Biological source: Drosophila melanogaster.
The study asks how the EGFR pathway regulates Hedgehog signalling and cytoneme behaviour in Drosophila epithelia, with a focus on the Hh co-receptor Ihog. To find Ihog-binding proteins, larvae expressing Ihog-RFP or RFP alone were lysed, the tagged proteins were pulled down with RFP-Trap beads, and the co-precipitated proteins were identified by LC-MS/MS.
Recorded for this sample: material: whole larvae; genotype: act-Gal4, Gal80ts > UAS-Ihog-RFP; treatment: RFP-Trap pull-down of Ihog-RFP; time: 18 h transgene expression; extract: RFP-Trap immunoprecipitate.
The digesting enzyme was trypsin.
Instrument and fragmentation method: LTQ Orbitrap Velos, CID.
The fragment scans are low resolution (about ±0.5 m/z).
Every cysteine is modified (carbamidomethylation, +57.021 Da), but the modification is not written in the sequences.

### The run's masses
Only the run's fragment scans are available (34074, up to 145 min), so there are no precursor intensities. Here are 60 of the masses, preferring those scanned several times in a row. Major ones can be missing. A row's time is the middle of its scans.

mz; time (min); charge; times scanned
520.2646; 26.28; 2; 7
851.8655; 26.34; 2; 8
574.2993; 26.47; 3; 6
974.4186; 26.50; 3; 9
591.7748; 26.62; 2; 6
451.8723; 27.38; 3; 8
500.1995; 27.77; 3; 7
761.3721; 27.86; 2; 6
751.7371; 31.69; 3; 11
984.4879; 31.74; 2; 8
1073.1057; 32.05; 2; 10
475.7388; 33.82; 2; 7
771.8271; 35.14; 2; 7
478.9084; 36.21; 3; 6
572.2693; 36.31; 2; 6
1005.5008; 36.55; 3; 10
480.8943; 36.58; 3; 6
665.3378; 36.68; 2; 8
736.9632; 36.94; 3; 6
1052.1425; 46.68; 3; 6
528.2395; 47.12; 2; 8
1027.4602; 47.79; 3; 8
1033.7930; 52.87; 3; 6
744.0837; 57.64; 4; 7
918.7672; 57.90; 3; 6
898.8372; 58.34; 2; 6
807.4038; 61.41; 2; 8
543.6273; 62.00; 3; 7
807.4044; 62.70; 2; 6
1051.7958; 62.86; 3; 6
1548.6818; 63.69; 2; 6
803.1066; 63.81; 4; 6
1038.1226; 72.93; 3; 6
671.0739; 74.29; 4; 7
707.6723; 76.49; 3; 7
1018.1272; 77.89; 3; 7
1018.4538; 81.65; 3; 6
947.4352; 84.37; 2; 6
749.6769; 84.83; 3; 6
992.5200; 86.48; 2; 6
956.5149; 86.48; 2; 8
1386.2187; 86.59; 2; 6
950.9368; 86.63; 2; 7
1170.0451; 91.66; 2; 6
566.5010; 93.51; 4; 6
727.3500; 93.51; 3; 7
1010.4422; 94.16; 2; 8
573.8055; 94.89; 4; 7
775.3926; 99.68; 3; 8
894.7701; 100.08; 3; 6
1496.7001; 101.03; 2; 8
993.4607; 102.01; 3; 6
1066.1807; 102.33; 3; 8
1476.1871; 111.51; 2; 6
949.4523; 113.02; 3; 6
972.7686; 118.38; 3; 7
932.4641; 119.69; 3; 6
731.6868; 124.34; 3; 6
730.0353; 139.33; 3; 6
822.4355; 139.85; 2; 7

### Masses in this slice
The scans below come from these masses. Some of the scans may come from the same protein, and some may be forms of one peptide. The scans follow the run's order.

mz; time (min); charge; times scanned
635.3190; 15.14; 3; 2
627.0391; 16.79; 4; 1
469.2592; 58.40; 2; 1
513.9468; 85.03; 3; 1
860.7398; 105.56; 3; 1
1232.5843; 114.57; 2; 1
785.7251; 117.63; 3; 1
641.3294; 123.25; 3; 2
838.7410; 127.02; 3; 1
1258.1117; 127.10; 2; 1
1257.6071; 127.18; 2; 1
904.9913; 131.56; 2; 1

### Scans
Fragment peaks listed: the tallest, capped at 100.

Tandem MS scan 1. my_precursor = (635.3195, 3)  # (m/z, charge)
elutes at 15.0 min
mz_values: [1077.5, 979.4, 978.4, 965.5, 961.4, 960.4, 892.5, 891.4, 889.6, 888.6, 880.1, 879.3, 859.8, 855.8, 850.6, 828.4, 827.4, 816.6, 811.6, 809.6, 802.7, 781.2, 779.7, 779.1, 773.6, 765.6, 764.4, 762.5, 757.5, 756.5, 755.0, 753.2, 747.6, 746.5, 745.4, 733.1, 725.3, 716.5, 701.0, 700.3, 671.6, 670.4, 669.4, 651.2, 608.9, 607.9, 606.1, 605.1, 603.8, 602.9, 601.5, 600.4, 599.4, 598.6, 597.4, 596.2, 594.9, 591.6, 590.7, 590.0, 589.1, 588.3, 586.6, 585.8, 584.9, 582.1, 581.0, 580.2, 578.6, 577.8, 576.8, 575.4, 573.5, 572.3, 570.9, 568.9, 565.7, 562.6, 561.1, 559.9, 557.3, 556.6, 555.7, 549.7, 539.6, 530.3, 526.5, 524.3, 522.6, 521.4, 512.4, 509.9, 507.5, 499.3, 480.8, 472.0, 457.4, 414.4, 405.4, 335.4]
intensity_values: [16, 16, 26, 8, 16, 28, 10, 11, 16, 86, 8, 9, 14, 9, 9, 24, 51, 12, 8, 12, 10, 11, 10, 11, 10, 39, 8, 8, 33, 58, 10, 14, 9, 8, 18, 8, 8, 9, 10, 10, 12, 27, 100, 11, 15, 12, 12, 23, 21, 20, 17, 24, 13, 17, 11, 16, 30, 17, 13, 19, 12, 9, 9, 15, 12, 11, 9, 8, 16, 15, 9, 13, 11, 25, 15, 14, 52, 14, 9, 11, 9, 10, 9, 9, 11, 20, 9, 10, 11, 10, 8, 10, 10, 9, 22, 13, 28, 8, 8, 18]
Shortlist:
- KGSTSTAEESVASPDGKPR: firm
Source protein: Protein immune deficiency (imd, Q7K4Z4)
Labelled peaks: 405.4 y8-H2O++ | 414.4 y8++ | 457.4 y4 | 507.5 y10++ | 565.7 b12-H2O++ | 572.3 y5 | 573.5 y5 isotope | 669.4 y6 | 670.4 y6 isotope | 753.2 b16++ | 756.5 y7 | 757.5 y7 isotope | 765.6 y15++ | 816.6 y16++ | 827.4 y8 | 828.4 y8 isotope | 888.6 y18++ | 891.4 b9 | 978.4 b10 | 979.4 b10 isotope | 1077.5 b11

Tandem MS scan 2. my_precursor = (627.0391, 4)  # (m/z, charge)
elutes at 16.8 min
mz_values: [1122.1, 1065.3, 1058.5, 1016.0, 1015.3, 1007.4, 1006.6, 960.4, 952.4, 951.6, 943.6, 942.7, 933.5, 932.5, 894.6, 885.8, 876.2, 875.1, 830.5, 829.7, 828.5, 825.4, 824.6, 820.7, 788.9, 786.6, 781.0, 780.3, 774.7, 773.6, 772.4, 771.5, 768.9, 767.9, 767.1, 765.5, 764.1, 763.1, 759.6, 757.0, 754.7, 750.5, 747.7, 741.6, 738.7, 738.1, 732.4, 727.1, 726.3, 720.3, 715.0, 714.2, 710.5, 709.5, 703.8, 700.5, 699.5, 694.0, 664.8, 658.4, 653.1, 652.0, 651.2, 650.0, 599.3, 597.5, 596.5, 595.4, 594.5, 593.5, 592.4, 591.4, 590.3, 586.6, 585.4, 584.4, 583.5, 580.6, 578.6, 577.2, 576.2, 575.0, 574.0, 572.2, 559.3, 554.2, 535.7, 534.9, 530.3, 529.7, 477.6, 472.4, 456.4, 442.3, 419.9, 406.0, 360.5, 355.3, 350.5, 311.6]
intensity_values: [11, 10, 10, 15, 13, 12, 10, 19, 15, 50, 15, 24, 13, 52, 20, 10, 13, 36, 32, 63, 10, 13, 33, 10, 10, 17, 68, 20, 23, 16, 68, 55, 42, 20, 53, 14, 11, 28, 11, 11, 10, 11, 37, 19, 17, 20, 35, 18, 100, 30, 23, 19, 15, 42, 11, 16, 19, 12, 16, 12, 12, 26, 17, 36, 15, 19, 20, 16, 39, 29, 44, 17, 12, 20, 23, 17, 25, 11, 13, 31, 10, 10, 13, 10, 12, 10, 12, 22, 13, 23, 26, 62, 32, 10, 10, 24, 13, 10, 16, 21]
Shortlist:
- QAKPSKDTDDDDEDDEDKPLVK isolated at M+2: firm
Source protein: Hulk, isoform M (hlk, A0A0B4K7H1)
Labelled peaks: 456.4 y4 | 472.4 y8++ | 594.5 y10++ | 652.0 y11++ | 699.5 y6 | 709.5 y12++ | 726.3 y19+++ | 767.1 y13++ | 768.9 y20+++ | 781.0 b14++ | 824.6 y14++ | 828.5 y7 | 875.1 y15++ | 932.5 y16++ | 960.4 b17++ | 1058.5 y9

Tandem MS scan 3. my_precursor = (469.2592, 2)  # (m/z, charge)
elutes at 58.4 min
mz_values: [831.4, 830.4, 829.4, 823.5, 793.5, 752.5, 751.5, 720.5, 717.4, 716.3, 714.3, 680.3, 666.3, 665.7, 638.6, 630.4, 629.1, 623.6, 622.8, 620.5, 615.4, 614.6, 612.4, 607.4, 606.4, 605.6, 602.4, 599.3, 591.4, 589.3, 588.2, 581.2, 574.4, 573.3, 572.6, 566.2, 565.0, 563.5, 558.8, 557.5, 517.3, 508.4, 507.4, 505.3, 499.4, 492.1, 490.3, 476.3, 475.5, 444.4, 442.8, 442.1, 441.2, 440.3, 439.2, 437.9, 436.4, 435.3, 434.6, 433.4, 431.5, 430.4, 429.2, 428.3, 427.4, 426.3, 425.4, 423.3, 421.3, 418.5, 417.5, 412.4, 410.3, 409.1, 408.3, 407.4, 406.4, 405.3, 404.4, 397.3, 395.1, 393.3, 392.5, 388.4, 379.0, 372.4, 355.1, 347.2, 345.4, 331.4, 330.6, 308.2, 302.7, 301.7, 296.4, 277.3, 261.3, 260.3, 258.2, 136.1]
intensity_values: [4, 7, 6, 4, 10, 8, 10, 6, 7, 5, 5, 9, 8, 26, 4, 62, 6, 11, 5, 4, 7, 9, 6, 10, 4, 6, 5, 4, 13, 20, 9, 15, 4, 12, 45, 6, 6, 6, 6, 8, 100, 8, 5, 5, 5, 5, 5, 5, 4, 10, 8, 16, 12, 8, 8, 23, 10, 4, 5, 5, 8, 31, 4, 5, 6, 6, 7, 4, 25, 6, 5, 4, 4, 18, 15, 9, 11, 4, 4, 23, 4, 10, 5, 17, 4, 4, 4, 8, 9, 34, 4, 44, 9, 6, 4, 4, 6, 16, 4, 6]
Shortlist:
- SGYLSVGVR: firm
Source protein: Hulk, isoform M (hlk, A0A0B4K7H1)
Labelled peaks: 136.1 imm Y | 308.2 b3 | 331.4 y3 | 397.3 y7++ | 421.3 b4 | 430.4 y4 | 431.5 y4 isotope | 490.3 b5-H2O | 499.4 y5-H2O | 508.4 b5 | 517.3 y5 | 589.3 b6-H2O | 607.4 b6 | 612.4 y6-H2O | 630.4 y6 | 793.5 y7

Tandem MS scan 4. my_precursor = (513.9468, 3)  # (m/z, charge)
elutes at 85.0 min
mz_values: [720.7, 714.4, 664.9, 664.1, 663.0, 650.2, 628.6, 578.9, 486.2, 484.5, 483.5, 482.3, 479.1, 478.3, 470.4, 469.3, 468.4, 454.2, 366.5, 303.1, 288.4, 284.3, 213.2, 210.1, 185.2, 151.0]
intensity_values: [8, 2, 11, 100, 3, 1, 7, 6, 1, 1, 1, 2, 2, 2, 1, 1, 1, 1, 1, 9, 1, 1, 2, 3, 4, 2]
Shortlist:
- VIAVLFYDNNDKK isolated at M+1: good
Source protein: a variant or close relative of Hulk, isoform M (hlk, A0A0B4K7H1)
Labelled peaks: 185.2 a2 | 213.2 b2 | 578.9 y9++ | 628.6 y10++ | 664.1 y11++ | 720.7 y12++

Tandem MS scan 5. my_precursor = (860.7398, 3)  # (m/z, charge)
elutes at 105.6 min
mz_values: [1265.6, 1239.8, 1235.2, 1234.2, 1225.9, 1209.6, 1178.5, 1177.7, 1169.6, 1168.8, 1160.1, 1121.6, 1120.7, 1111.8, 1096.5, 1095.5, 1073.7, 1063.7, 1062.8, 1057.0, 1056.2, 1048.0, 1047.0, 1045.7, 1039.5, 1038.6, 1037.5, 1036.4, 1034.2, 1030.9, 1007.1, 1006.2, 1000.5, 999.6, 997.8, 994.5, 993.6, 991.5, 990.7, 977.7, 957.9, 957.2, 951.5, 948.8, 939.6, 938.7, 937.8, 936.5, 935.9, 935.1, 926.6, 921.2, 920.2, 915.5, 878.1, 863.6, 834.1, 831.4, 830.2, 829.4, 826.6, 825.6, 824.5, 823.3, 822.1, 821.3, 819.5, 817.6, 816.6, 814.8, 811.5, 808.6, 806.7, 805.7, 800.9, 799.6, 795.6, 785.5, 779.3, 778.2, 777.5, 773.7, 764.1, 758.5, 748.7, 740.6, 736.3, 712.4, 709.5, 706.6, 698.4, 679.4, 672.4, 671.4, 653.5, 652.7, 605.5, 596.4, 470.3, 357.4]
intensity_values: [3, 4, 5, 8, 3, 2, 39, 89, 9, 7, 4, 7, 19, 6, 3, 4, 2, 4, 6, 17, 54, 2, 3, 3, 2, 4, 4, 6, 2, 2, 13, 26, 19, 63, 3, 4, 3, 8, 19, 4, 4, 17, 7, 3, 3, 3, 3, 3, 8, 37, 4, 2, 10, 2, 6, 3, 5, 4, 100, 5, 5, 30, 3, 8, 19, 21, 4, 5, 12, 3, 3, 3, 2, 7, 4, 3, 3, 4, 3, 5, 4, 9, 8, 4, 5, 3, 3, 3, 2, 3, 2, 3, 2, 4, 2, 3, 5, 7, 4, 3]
Shortlist:
- ILNELENIDDECEEKDIDFVK: firm
Source protein: Hulk, isoform M (hlk, A0A0B4K7H1)
Labelled peaks: 470.3 b4 | 712.4 b6 | 736.3 y6 | 764.1 y12++ | 821.3 y13++ | 935.1 y15++ | 939.6 b8 | 990.7 y16-H2O++ | 993.6 y8 | 999.6 y16++ | 1056.2 y17++ | 1120.7 y18++ | 1169.6 b10 | 1177.7 y19++ | 1234.2 y20++

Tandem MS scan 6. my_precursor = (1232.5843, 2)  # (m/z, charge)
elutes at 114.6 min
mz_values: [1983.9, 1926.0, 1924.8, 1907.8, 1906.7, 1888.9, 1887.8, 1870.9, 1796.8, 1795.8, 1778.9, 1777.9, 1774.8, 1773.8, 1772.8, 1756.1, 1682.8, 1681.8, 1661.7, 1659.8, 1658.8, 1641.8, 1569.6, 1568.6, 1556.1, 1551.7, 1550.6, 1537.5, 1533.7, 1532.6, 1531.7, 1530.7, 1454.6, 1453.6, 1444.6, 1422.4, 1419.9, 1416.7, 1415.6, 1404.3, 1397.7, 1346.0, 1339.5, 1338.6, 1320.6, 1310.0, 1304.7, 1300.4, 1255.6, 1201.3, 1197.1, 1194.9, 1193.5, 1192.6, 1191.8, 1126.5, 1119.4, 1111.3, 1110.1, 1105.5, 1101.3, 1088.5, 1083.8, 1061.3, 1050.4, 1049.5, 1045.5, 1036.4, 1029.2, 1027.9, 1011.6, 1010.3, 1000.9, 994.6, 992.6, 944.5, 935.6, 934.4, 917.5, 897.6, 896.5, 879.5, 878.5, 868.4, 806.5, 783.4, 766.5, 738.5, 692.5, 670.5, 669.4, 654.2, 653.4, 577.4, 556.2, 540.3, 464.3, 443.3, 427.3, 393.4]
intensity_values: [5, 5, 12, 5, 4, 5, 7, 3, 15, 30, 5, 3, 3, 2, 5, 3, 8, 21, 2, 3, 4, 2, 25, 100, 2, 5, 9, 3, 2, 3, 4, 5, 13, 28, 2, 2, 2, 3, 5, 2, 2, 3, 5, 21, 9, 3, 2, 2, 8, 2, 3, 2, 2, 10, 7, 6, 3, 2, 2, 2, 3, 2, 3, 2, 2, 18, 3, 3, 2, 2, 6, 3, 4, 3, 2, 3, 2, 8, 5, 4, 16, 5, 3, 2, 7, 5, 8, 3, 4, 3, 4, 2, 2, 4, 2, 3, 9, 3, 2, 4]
Shortlist:
- ILAELENIDDECDQNDIAFVK: firm
Source protein: Hulk, isoform M (hlk, A0A0B4K7H1)
Labelled peaks: 427.3 b4 | 464.3 y4 | 540.3 b5 | 577.4 y5 | 669.4 b6 | 692.5 y6 | 766.5 b7-NH3 | 783.4 b7 | 806.5 y7 | 878.5 b8-H2O | 879.5 b8-NH3 | 896.5 b8 | 897.6 b8 isotope | 917.5 y8-NH3 | 934.4 y8 | 935.6 y8 isotope | 994.6 b9-NH3 | 1011.6 b9 | 1049.5 y9 | 1050.4 y9 isotope | 1126.5 b10 | 1192.6 y10-NH3 | 1193.5 y10-NH3 isotope | 1255.6 b11 | 1320.6 y11-H2O | 1338.6 y11 | 1339.5 y11 isotope | 1397.7 b12-H2O | 1415.6 b12 | 1416.7 b12 isotope | 1453.6 y12 | 1454.6 y12 isotope | 1530.7 b13 | 1531.7 b13 isotope | 1550.6 y13-H2O | 1568.6 y13 | 1569.6 y13 isotope | 1641.8 b14-NH3 | 1658.8 b14 | 1659.8 b14 isotope | 1681.8 y14 | 1682.8 y14 isotope | 1772.8 b15 | 1773.8 b15 isotope | 1795.8 y15 | 1796.8 y15 isotope | 1887.8 b16 | 1888.9 b16 isotope | 1906.7 y16-H2O | 1907.8 y16-NH3 | 1924.8 y16 | 1926.0 y16 isotope | 1983.9 b17-NH3

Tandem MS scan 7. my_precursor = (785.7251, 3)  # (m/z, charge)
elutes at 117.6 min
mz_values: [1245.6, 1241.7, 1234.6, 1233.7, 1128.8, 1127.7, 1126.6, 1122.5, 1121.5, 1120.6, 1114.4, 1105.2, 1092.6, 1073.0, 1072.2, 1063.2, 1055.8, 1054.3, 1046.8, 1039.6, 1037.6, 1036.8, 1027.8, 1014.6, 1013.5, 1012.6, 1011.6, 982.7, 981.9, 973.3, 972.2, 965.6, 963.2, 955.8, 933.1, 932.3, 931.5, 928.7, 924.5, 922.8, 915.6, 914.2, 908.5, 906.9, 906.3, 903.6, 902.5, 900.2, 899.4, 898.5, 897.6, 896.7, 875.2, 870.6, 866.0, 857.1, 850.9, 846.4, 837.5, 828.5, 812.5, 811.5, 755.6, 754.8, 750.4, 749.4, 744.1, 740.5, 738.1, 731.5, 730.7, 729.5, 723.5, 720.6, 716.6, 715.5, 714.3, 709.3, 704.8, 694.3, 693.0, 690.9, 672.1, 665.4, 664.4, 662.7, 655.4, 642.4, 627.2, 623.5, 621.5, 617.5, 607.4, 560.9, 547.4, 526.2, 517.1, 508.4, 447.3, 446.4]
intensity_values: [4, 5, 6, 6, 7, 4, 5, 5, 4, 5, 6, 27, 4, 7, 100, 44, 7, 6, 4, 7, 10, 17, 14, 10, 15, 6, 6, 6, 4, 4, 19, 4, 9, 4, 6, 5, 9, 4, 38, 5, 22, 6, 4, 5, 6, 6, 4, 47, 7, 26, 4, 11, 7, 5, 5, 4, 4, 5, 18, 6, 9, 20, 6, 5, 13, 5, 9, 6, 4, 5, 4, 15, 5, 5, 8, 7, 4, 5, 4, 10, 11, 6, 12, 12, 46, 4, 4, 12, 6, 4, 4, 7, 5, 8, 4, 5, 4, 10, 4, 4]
Shortlist:
- VLAELEKIDDDTDSFGVDFVK: firm
Source protein: Hulk, isoform M (hlk, A0A0B4K7H1)
Labelled peaks: 508.4 y4 | 607.4 y5 | 655.4 b6 | 664.4 y6 | 665.4 y6 isotope | 672.1 b12++ | 729.5 b13++ | 811.5 y7 | 812.5 y7 isotope | 837.5 b15-H2O++ | 896.7 b8 | 897.6 b8 isotope | 898.5 y8 | 899.4 y8 isotope | 915.6 y16++ or b17-H2O++ | 924.5 b17++ | 963.2 y17-H2O++ | 972.2 y17++ | 1011.6 b9 | 1013.5 y9 | 1014.6 y9 isotope | 1036.8 y18++ | 1063.2 y19-H2O++ | 1072.2 y19++ | 1105.2 b20++ | 1126.6 b10 | 1127.7 b10 isotope | 1241.7 b11

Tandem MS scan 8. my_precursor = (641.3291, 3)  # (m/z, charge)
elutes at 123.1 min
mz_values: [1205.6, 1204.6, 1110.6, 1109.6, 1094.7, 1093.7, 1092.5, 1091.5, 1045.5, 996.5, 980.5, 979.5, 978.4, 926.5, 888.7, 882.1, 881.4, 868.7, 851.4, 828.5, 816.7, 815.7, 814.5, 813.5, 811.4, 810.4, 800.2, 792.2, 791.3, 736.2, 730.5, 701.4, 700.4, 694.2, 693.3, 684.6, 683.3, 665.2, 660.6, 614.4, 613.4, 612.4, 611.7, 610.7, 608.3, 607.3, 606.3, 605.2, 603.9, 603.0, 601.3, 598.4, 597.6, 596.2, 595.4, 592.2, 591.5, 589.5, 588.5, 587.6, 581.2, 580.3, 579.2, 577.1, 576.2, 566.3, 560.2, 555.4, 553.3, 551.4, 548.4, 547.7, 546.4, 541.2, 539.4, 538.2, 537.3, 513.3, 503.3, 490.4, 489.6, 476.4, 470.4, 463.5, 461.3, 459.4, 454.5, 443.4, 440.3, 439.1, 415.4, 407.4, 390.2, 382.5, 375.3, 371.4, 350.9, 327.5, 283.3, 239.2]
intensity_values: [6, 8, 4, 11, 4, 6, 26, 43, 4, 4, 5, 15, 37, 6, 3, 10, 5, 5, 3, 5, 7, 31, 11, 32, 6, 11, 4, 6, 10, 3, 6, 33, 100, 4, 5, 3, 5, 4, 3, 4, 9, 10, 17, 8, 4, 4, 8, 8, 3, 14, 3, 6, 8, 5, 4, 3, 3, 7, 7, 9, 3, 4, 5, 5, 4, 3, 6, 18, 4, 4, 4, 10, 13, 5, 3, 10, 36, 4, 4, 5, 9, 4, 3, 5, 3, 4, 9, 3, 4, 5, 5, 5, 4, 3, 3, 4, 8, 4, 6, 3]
Shortlist:
- EYGLDHLPALIYFENK: firm
Source protein: Hulk, isoform M (hlk, A0A0B4K7H1)
Labelled peaks: 390.2 y3 | 454.5 b8-H2O++ | 537.3 y4 | 538.2 y4 isotope | 546.4 b10-H2O++ | 547.7 y9++ | 555.4 b10++ | 603.0 b11-H2O++ | 611.7 b11++ | 700.4 y5 | 701.4 y5 isotope | 810.4 b7-H2O | 811.4 b7-H2O isotope | 813.5 y6 | 814.5 y6 isotope | 815.7 y14++ | 828.5 b7 | 926.5 y7 | 978.4 b9-H2O | 979.5 b9-H2O isotope | 996.5 b9 | 1091.5 b10-H2O | 1092.5 b10-H2O isotope | 1109.6 b10 | 1110.6 b10 isotope | 1204.6 b11-H2O | 1205.6 b11-H2O isotope

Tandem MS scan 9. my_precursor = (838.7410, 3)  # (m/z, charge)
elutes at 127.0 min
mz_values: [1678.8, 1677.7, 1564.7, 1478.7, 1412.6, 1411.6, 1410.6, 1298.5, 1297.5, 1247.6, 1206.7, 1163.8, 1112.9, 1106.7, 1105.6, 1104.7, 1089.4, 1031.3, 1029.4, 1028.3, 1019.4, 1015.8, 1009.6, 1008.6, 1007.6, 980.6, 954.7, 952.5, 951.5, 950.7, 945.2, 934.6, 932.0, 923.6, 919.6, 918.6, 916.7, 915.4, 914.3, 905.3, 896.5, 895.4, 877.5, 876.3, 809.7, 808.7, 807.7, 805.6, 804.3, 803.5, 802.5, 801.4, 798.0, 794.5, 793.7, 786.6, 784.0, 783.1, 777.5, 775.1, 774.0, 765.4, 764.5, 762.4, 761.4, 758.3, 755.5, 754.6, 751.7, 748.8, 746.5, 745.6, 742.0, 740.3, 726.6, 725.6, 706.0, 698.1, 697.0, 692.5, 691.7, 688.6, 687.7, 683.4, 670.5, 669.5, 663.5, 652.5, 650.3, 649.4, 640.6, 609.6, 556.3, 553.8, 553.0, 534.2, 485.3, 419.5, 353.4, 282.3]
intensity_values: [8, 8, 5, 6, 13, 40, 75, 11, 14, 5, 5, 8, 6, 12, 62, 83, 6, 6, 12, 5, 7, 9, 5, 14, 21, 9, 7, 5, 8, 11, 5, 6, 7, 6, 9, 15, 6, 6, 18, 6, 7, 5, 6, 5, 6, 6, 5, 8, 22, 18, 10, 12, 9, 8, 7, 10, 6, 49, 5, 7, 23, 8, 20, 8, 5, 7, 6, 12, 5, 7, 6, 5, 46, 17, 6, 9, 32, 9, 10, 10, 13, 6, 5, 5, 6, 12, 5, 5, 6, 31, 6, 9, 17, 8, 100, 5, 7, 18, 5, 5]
Shortlist:
- TSDDDIDKEYDLPGLPALAFYR: firm
Source protein: Hulk, isoform M (hlk, A0A0B4K7H1)
Labelled peaks: 419.5 y7++ | 485.3 y3 | 534.2 b5 | 553.0 y10++ | 556.3 y4 | 609.6 y11++ | 649.4 b11++ | 652.5 y5-NH3 | 669.5 y5 | 670.5 y5 isotope | 697.0 b12-H2O++ | 706.0 b12++ | 740.3 y6 | 754.6 b13++ | 762.4 b7 | 774.0 b14-H2O++ | 783.1 b14++ | 923.6 b17++ | 934.6 y16++ | 950.7 y8 | 951.5 y8 isotope | 1007.6 y9 | 1008.6 y9 isotope | 1015.8 b19++ | 1019.4 b9 | 1104.7 y10 | 1105.6 y10 isotope | 1163.8 y20++ | 1297.5 b11 | 1298.5 b11 isotope | 1410.6 b12 | 1411.6 b12 isotope | 1564.7 b14 | 1677.7 b15 | 1678.8 b15 isotope

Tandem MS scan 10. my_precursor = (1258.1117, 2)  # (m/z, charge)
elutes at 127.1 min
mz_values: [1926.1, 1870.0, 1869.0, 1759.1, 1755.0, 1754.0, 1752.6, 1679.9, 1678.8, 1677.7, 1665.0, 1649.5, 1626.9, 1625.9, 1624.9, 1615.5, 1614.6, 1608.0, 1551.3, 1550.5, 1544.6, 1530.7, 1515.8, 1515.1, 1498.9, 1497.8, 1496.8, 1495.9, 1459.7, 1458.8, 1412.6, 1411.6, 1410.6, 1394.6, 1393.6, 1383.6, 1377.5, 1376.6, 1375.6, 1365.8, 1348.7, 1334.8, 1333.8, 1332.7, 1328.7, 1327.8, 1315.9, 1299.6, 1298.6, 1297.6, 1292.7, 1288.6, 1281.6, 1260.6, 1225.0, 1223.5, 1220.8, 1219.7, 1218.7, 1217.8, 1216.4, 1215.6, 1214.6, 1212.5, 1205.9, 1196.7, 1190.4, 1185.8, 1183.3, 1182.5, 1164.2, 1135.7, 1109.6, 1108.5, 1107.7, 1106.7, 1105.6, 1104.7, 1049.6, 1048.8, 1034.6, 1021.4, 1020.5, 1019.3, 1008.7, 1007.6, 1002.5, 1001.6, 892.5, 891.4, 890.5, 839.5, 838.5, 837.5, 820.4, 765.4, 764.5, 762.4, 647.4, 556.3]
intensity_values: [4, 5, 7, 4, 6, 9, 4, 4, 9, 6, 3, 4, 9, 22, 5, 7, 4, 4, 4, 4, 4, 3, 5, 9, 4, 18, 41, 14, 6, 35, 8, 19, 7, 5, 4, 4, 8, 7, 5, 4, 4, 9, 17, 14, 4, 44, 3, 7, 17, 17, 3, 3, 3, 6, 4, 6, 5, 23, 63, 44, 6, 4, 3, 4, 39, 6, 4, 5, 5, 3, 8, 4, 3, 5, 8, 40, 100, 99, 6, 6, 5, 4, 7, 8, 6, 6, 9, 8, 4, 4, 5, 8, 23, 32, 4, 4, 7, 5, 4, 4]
Shortlist:
- TSDDDIDKEYDLPGLPALAFYR isolated at M+1: firm
Source protein: Hulk, isoform M (hlk, A0A0B4K7H1)
Labelled peaks: 556.3 y4 | 647.4 b6 | 762.4 b7 | 820.4 y7-NH3 | 837.5 y7 | 890.5 b8 | 1001.6 b9-H2O | 1002.5 b9-NH3 | 1007.6 y9 | 1019.3 b9 | 1104.7 y10 | 1182.5 b10 | 1217.8 y11 | 1297.6 b11 | 1298.6 b11 isotope | 1332.7 y12 | 1393.6 b12-NH3 | 1410.6 b12 | 1495.9 y13 | 1624.9 y14 | 1677.7 b15

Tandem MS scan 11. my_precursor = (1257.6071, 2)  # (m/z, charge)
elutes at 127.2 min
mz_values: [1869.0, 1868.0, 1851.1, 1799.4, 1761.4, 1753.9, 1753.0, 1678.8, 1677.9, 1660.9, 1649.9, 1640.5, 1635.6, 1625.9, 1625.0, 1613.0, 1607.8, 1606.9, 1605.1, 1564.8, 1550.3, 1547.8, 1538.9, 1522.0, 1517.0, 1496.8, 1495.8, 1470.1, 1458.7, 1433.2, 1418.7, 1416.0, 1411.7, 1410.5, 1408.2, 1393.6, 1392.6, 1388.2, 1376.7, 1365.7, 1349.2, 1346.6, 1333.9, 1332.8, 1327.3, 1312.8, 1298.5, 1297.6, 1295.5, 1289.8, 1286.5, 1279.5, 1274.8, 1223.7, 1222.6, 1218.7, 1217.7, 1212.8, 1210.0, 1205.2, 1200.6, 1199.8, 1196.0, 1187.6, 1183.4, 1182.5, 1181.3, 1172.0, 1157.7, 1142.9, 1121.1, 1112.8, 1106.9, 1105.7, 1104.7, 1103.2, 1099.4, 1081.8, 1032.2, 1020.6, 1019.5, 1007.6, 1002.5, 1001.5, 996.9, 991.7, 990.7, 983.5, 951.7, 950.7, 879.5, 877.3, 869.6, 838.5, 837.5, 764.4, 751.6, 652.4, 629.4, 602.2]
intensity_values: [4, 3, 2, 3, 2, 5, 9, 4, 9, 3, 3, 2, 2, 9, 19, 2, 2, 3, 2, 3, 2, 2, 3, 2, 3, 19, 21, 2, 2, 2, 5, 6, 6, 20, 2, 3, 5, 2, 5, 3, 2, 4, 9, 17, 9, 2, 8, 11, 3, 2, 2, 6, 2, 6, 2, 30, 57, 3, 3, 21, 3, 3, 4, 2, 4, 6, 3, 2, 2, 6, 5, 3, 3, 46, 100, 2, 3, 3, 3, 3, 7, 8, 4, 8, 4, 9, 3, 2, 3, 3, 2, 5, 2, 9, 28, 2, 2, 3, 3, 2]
The same neutral mass as scan 9, in a different charge state and at about the same time. Recurring here: scan 9's b9, b11, b12, b14, b15, y8, y9 and y10.
Shortlist:
- TSDDDIDKEYDLPGLPALAFYR: firm
Source protein: Hulk, isoform M (hlk, A0A0B4K7H1)
Labelled peaks: 629.4 b6-H2O | 652.4 y5-NH3 | 837.5 y7 | 838.5 y7 isotope | 950.7 y8 | 990.7 y9-NH3 | 1001.5 b9-H2O | 1007.6 y9 | 1019.5 b9 | 1020.6 b9 isotope | 1104.7 y10 | 1105.7 y10 isotope | 1182.5 b10 | 1183.4 b10 isotope | 1217.7 y11 | 1218.7 y11 isotope | 1279.5 b11-H2O | 1297.6 b11 | 1298.5 b11 isotope | 1332.8 y12 | 1333.9 y12 isotope | 1392.6 b12-H2O | 1410.5 b12 | 1411.7 b12 isotope | 1495.8 y13 | 1496.8 y13 isotope | 1564.8 b14 | 1606.9 y14-H2O | 1625.0 y14 | 1625.9 y14 isotope | 1677.9 b15 | 1678.8 b15 isotope | 1753.0 y15 | 1753.9 y15 isotope | 1868.0 y16 | 1869.0 y16 isotope

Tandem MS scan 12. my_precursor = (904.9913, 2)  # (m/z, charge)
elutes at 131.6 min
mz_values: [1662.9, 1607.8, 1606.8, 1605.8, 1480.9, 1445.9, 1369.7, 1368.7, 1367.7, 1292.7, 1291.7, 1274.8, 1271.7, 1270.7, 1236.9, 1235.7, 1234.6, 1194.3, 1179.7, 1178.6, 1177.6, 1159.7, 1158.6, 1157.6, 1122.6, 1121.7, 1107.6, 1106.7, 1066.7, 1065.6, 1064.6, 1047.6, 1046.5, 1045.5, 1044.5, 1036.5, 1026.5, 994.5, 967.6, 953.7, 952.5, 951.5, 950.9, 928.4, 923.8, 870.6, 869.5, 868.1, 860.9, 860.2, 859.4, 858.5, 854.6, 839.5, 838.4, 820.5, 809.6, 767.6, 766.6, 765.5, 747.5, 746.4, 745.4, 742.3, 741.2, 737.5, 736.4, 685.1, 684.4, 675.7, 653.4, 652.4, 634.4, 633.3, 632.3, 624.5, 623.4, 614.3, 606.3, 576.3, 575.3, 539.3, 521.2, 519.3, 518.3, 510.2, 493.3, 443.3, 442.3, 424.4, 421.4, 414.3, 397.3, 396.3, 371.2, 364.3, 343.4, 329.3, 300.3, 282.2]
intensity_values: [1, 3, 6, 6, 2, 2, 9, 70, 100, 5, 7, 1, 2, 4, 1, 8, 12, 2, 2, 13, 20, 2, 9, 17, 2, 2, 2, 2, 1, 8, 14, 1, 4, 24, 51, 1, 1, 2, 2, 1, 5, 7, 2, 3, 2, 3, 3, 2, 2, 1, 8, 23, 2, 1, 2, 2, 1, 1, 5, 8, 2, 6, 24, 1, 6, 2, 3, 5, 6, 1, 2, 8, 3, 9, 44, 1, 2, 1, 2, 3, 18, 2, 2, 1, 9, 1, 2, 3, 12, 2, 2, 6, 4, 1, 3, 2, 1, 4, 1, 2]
Shortlist:
- AAADIPIIWILGGPGCGK: firm
Source protein: Adenylate kinase 1 (Ak1, Q8IQG9)
Labelled peaks: 329.3 b4 | 414.3 a5 | 424.4 b5-H2O | 442.3 b5 | 443.3 b5 isotope | 518.3 y5 | 519.3 y5 isotope | 539.3 b6 | 575.3 y6 | 576.3 y6 isotope | 632.3 y7 | 633.3 y7 isotope | 652.4 b7 | 653.4 b7 isotope | 684.4 y13++ | 741.2 y14++ | 745.4 y8 | 746.4 y8 isotope | 765.5 b8 | 766.6 b8 isotope | 858.5 y9 | 859.4 y9 isotope | 869.5 y17++ | 951.5 b9 | 952.5 b9 isotope | 1044.5 y10 | 1045.5 y10 isotope | 1064.6 b10 | 1065.6 b10 isotope | 1157.6 y11 | 1158.6 y11 isotope | 1177.6 b11 | 1178.6 b11 isotope | 1234.6 b12 | 1235.7 b12 isotope | 1270.7 y12 | 1271.7 y12 isotope | 1291.7 b13 | 1292.7 b13 isotope | 1367.7 y13 | 1368.7 y13 isotope | 1445.9 b15 | 1480.9 y14 | 1605.8 b16 | 1606.8 b16 isotope | 1662.9 b17

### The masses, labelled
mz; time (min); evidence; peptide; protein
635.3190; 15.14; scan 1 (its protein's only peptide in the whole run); KGSTSTAEESVASPDGKPR; imd (rests on one peptide)
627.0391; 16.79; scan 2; QAKPSKDTDDDDEDDEDKPLVK isolated at M+2; hlk
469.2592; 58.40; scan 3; SGYLSVGVR; hlk
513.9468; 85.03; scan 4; VIAVLFYDNNDKK isolated at M+1; a variant or close relative of hlk
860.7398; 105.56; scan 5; ILNELENIDDECEEKDIDFVK; hlk
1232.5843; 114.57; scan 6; ILAELENIDDECDQNDIAFVK; hlk
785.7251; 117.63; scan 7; VLAELEKIDDDTDSFGVDFVK; hlk
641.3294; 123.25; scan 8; EYGLDHLPALIYFENK; hlk
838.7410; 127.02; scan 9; TSDDDIDKEYDLPGLPALAFYR; hlk
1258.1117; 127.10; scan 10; TSDDDIDKEYDLPGLPALAFYR isolated at M+1; hlk
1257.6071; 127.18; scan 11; TSDDDIDKEYDLPGLPALAFYR; hlk
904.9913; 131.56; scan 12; AAADIPIIWILGGPGCGK; Ak1

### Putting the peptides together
- Scans 2, 3, 4, 5, 6, 7, 8, 9, 10 and 11: 8 peptides of Hulk, isoform M (hlk, A0A0B4K7H1) or of its close relatives.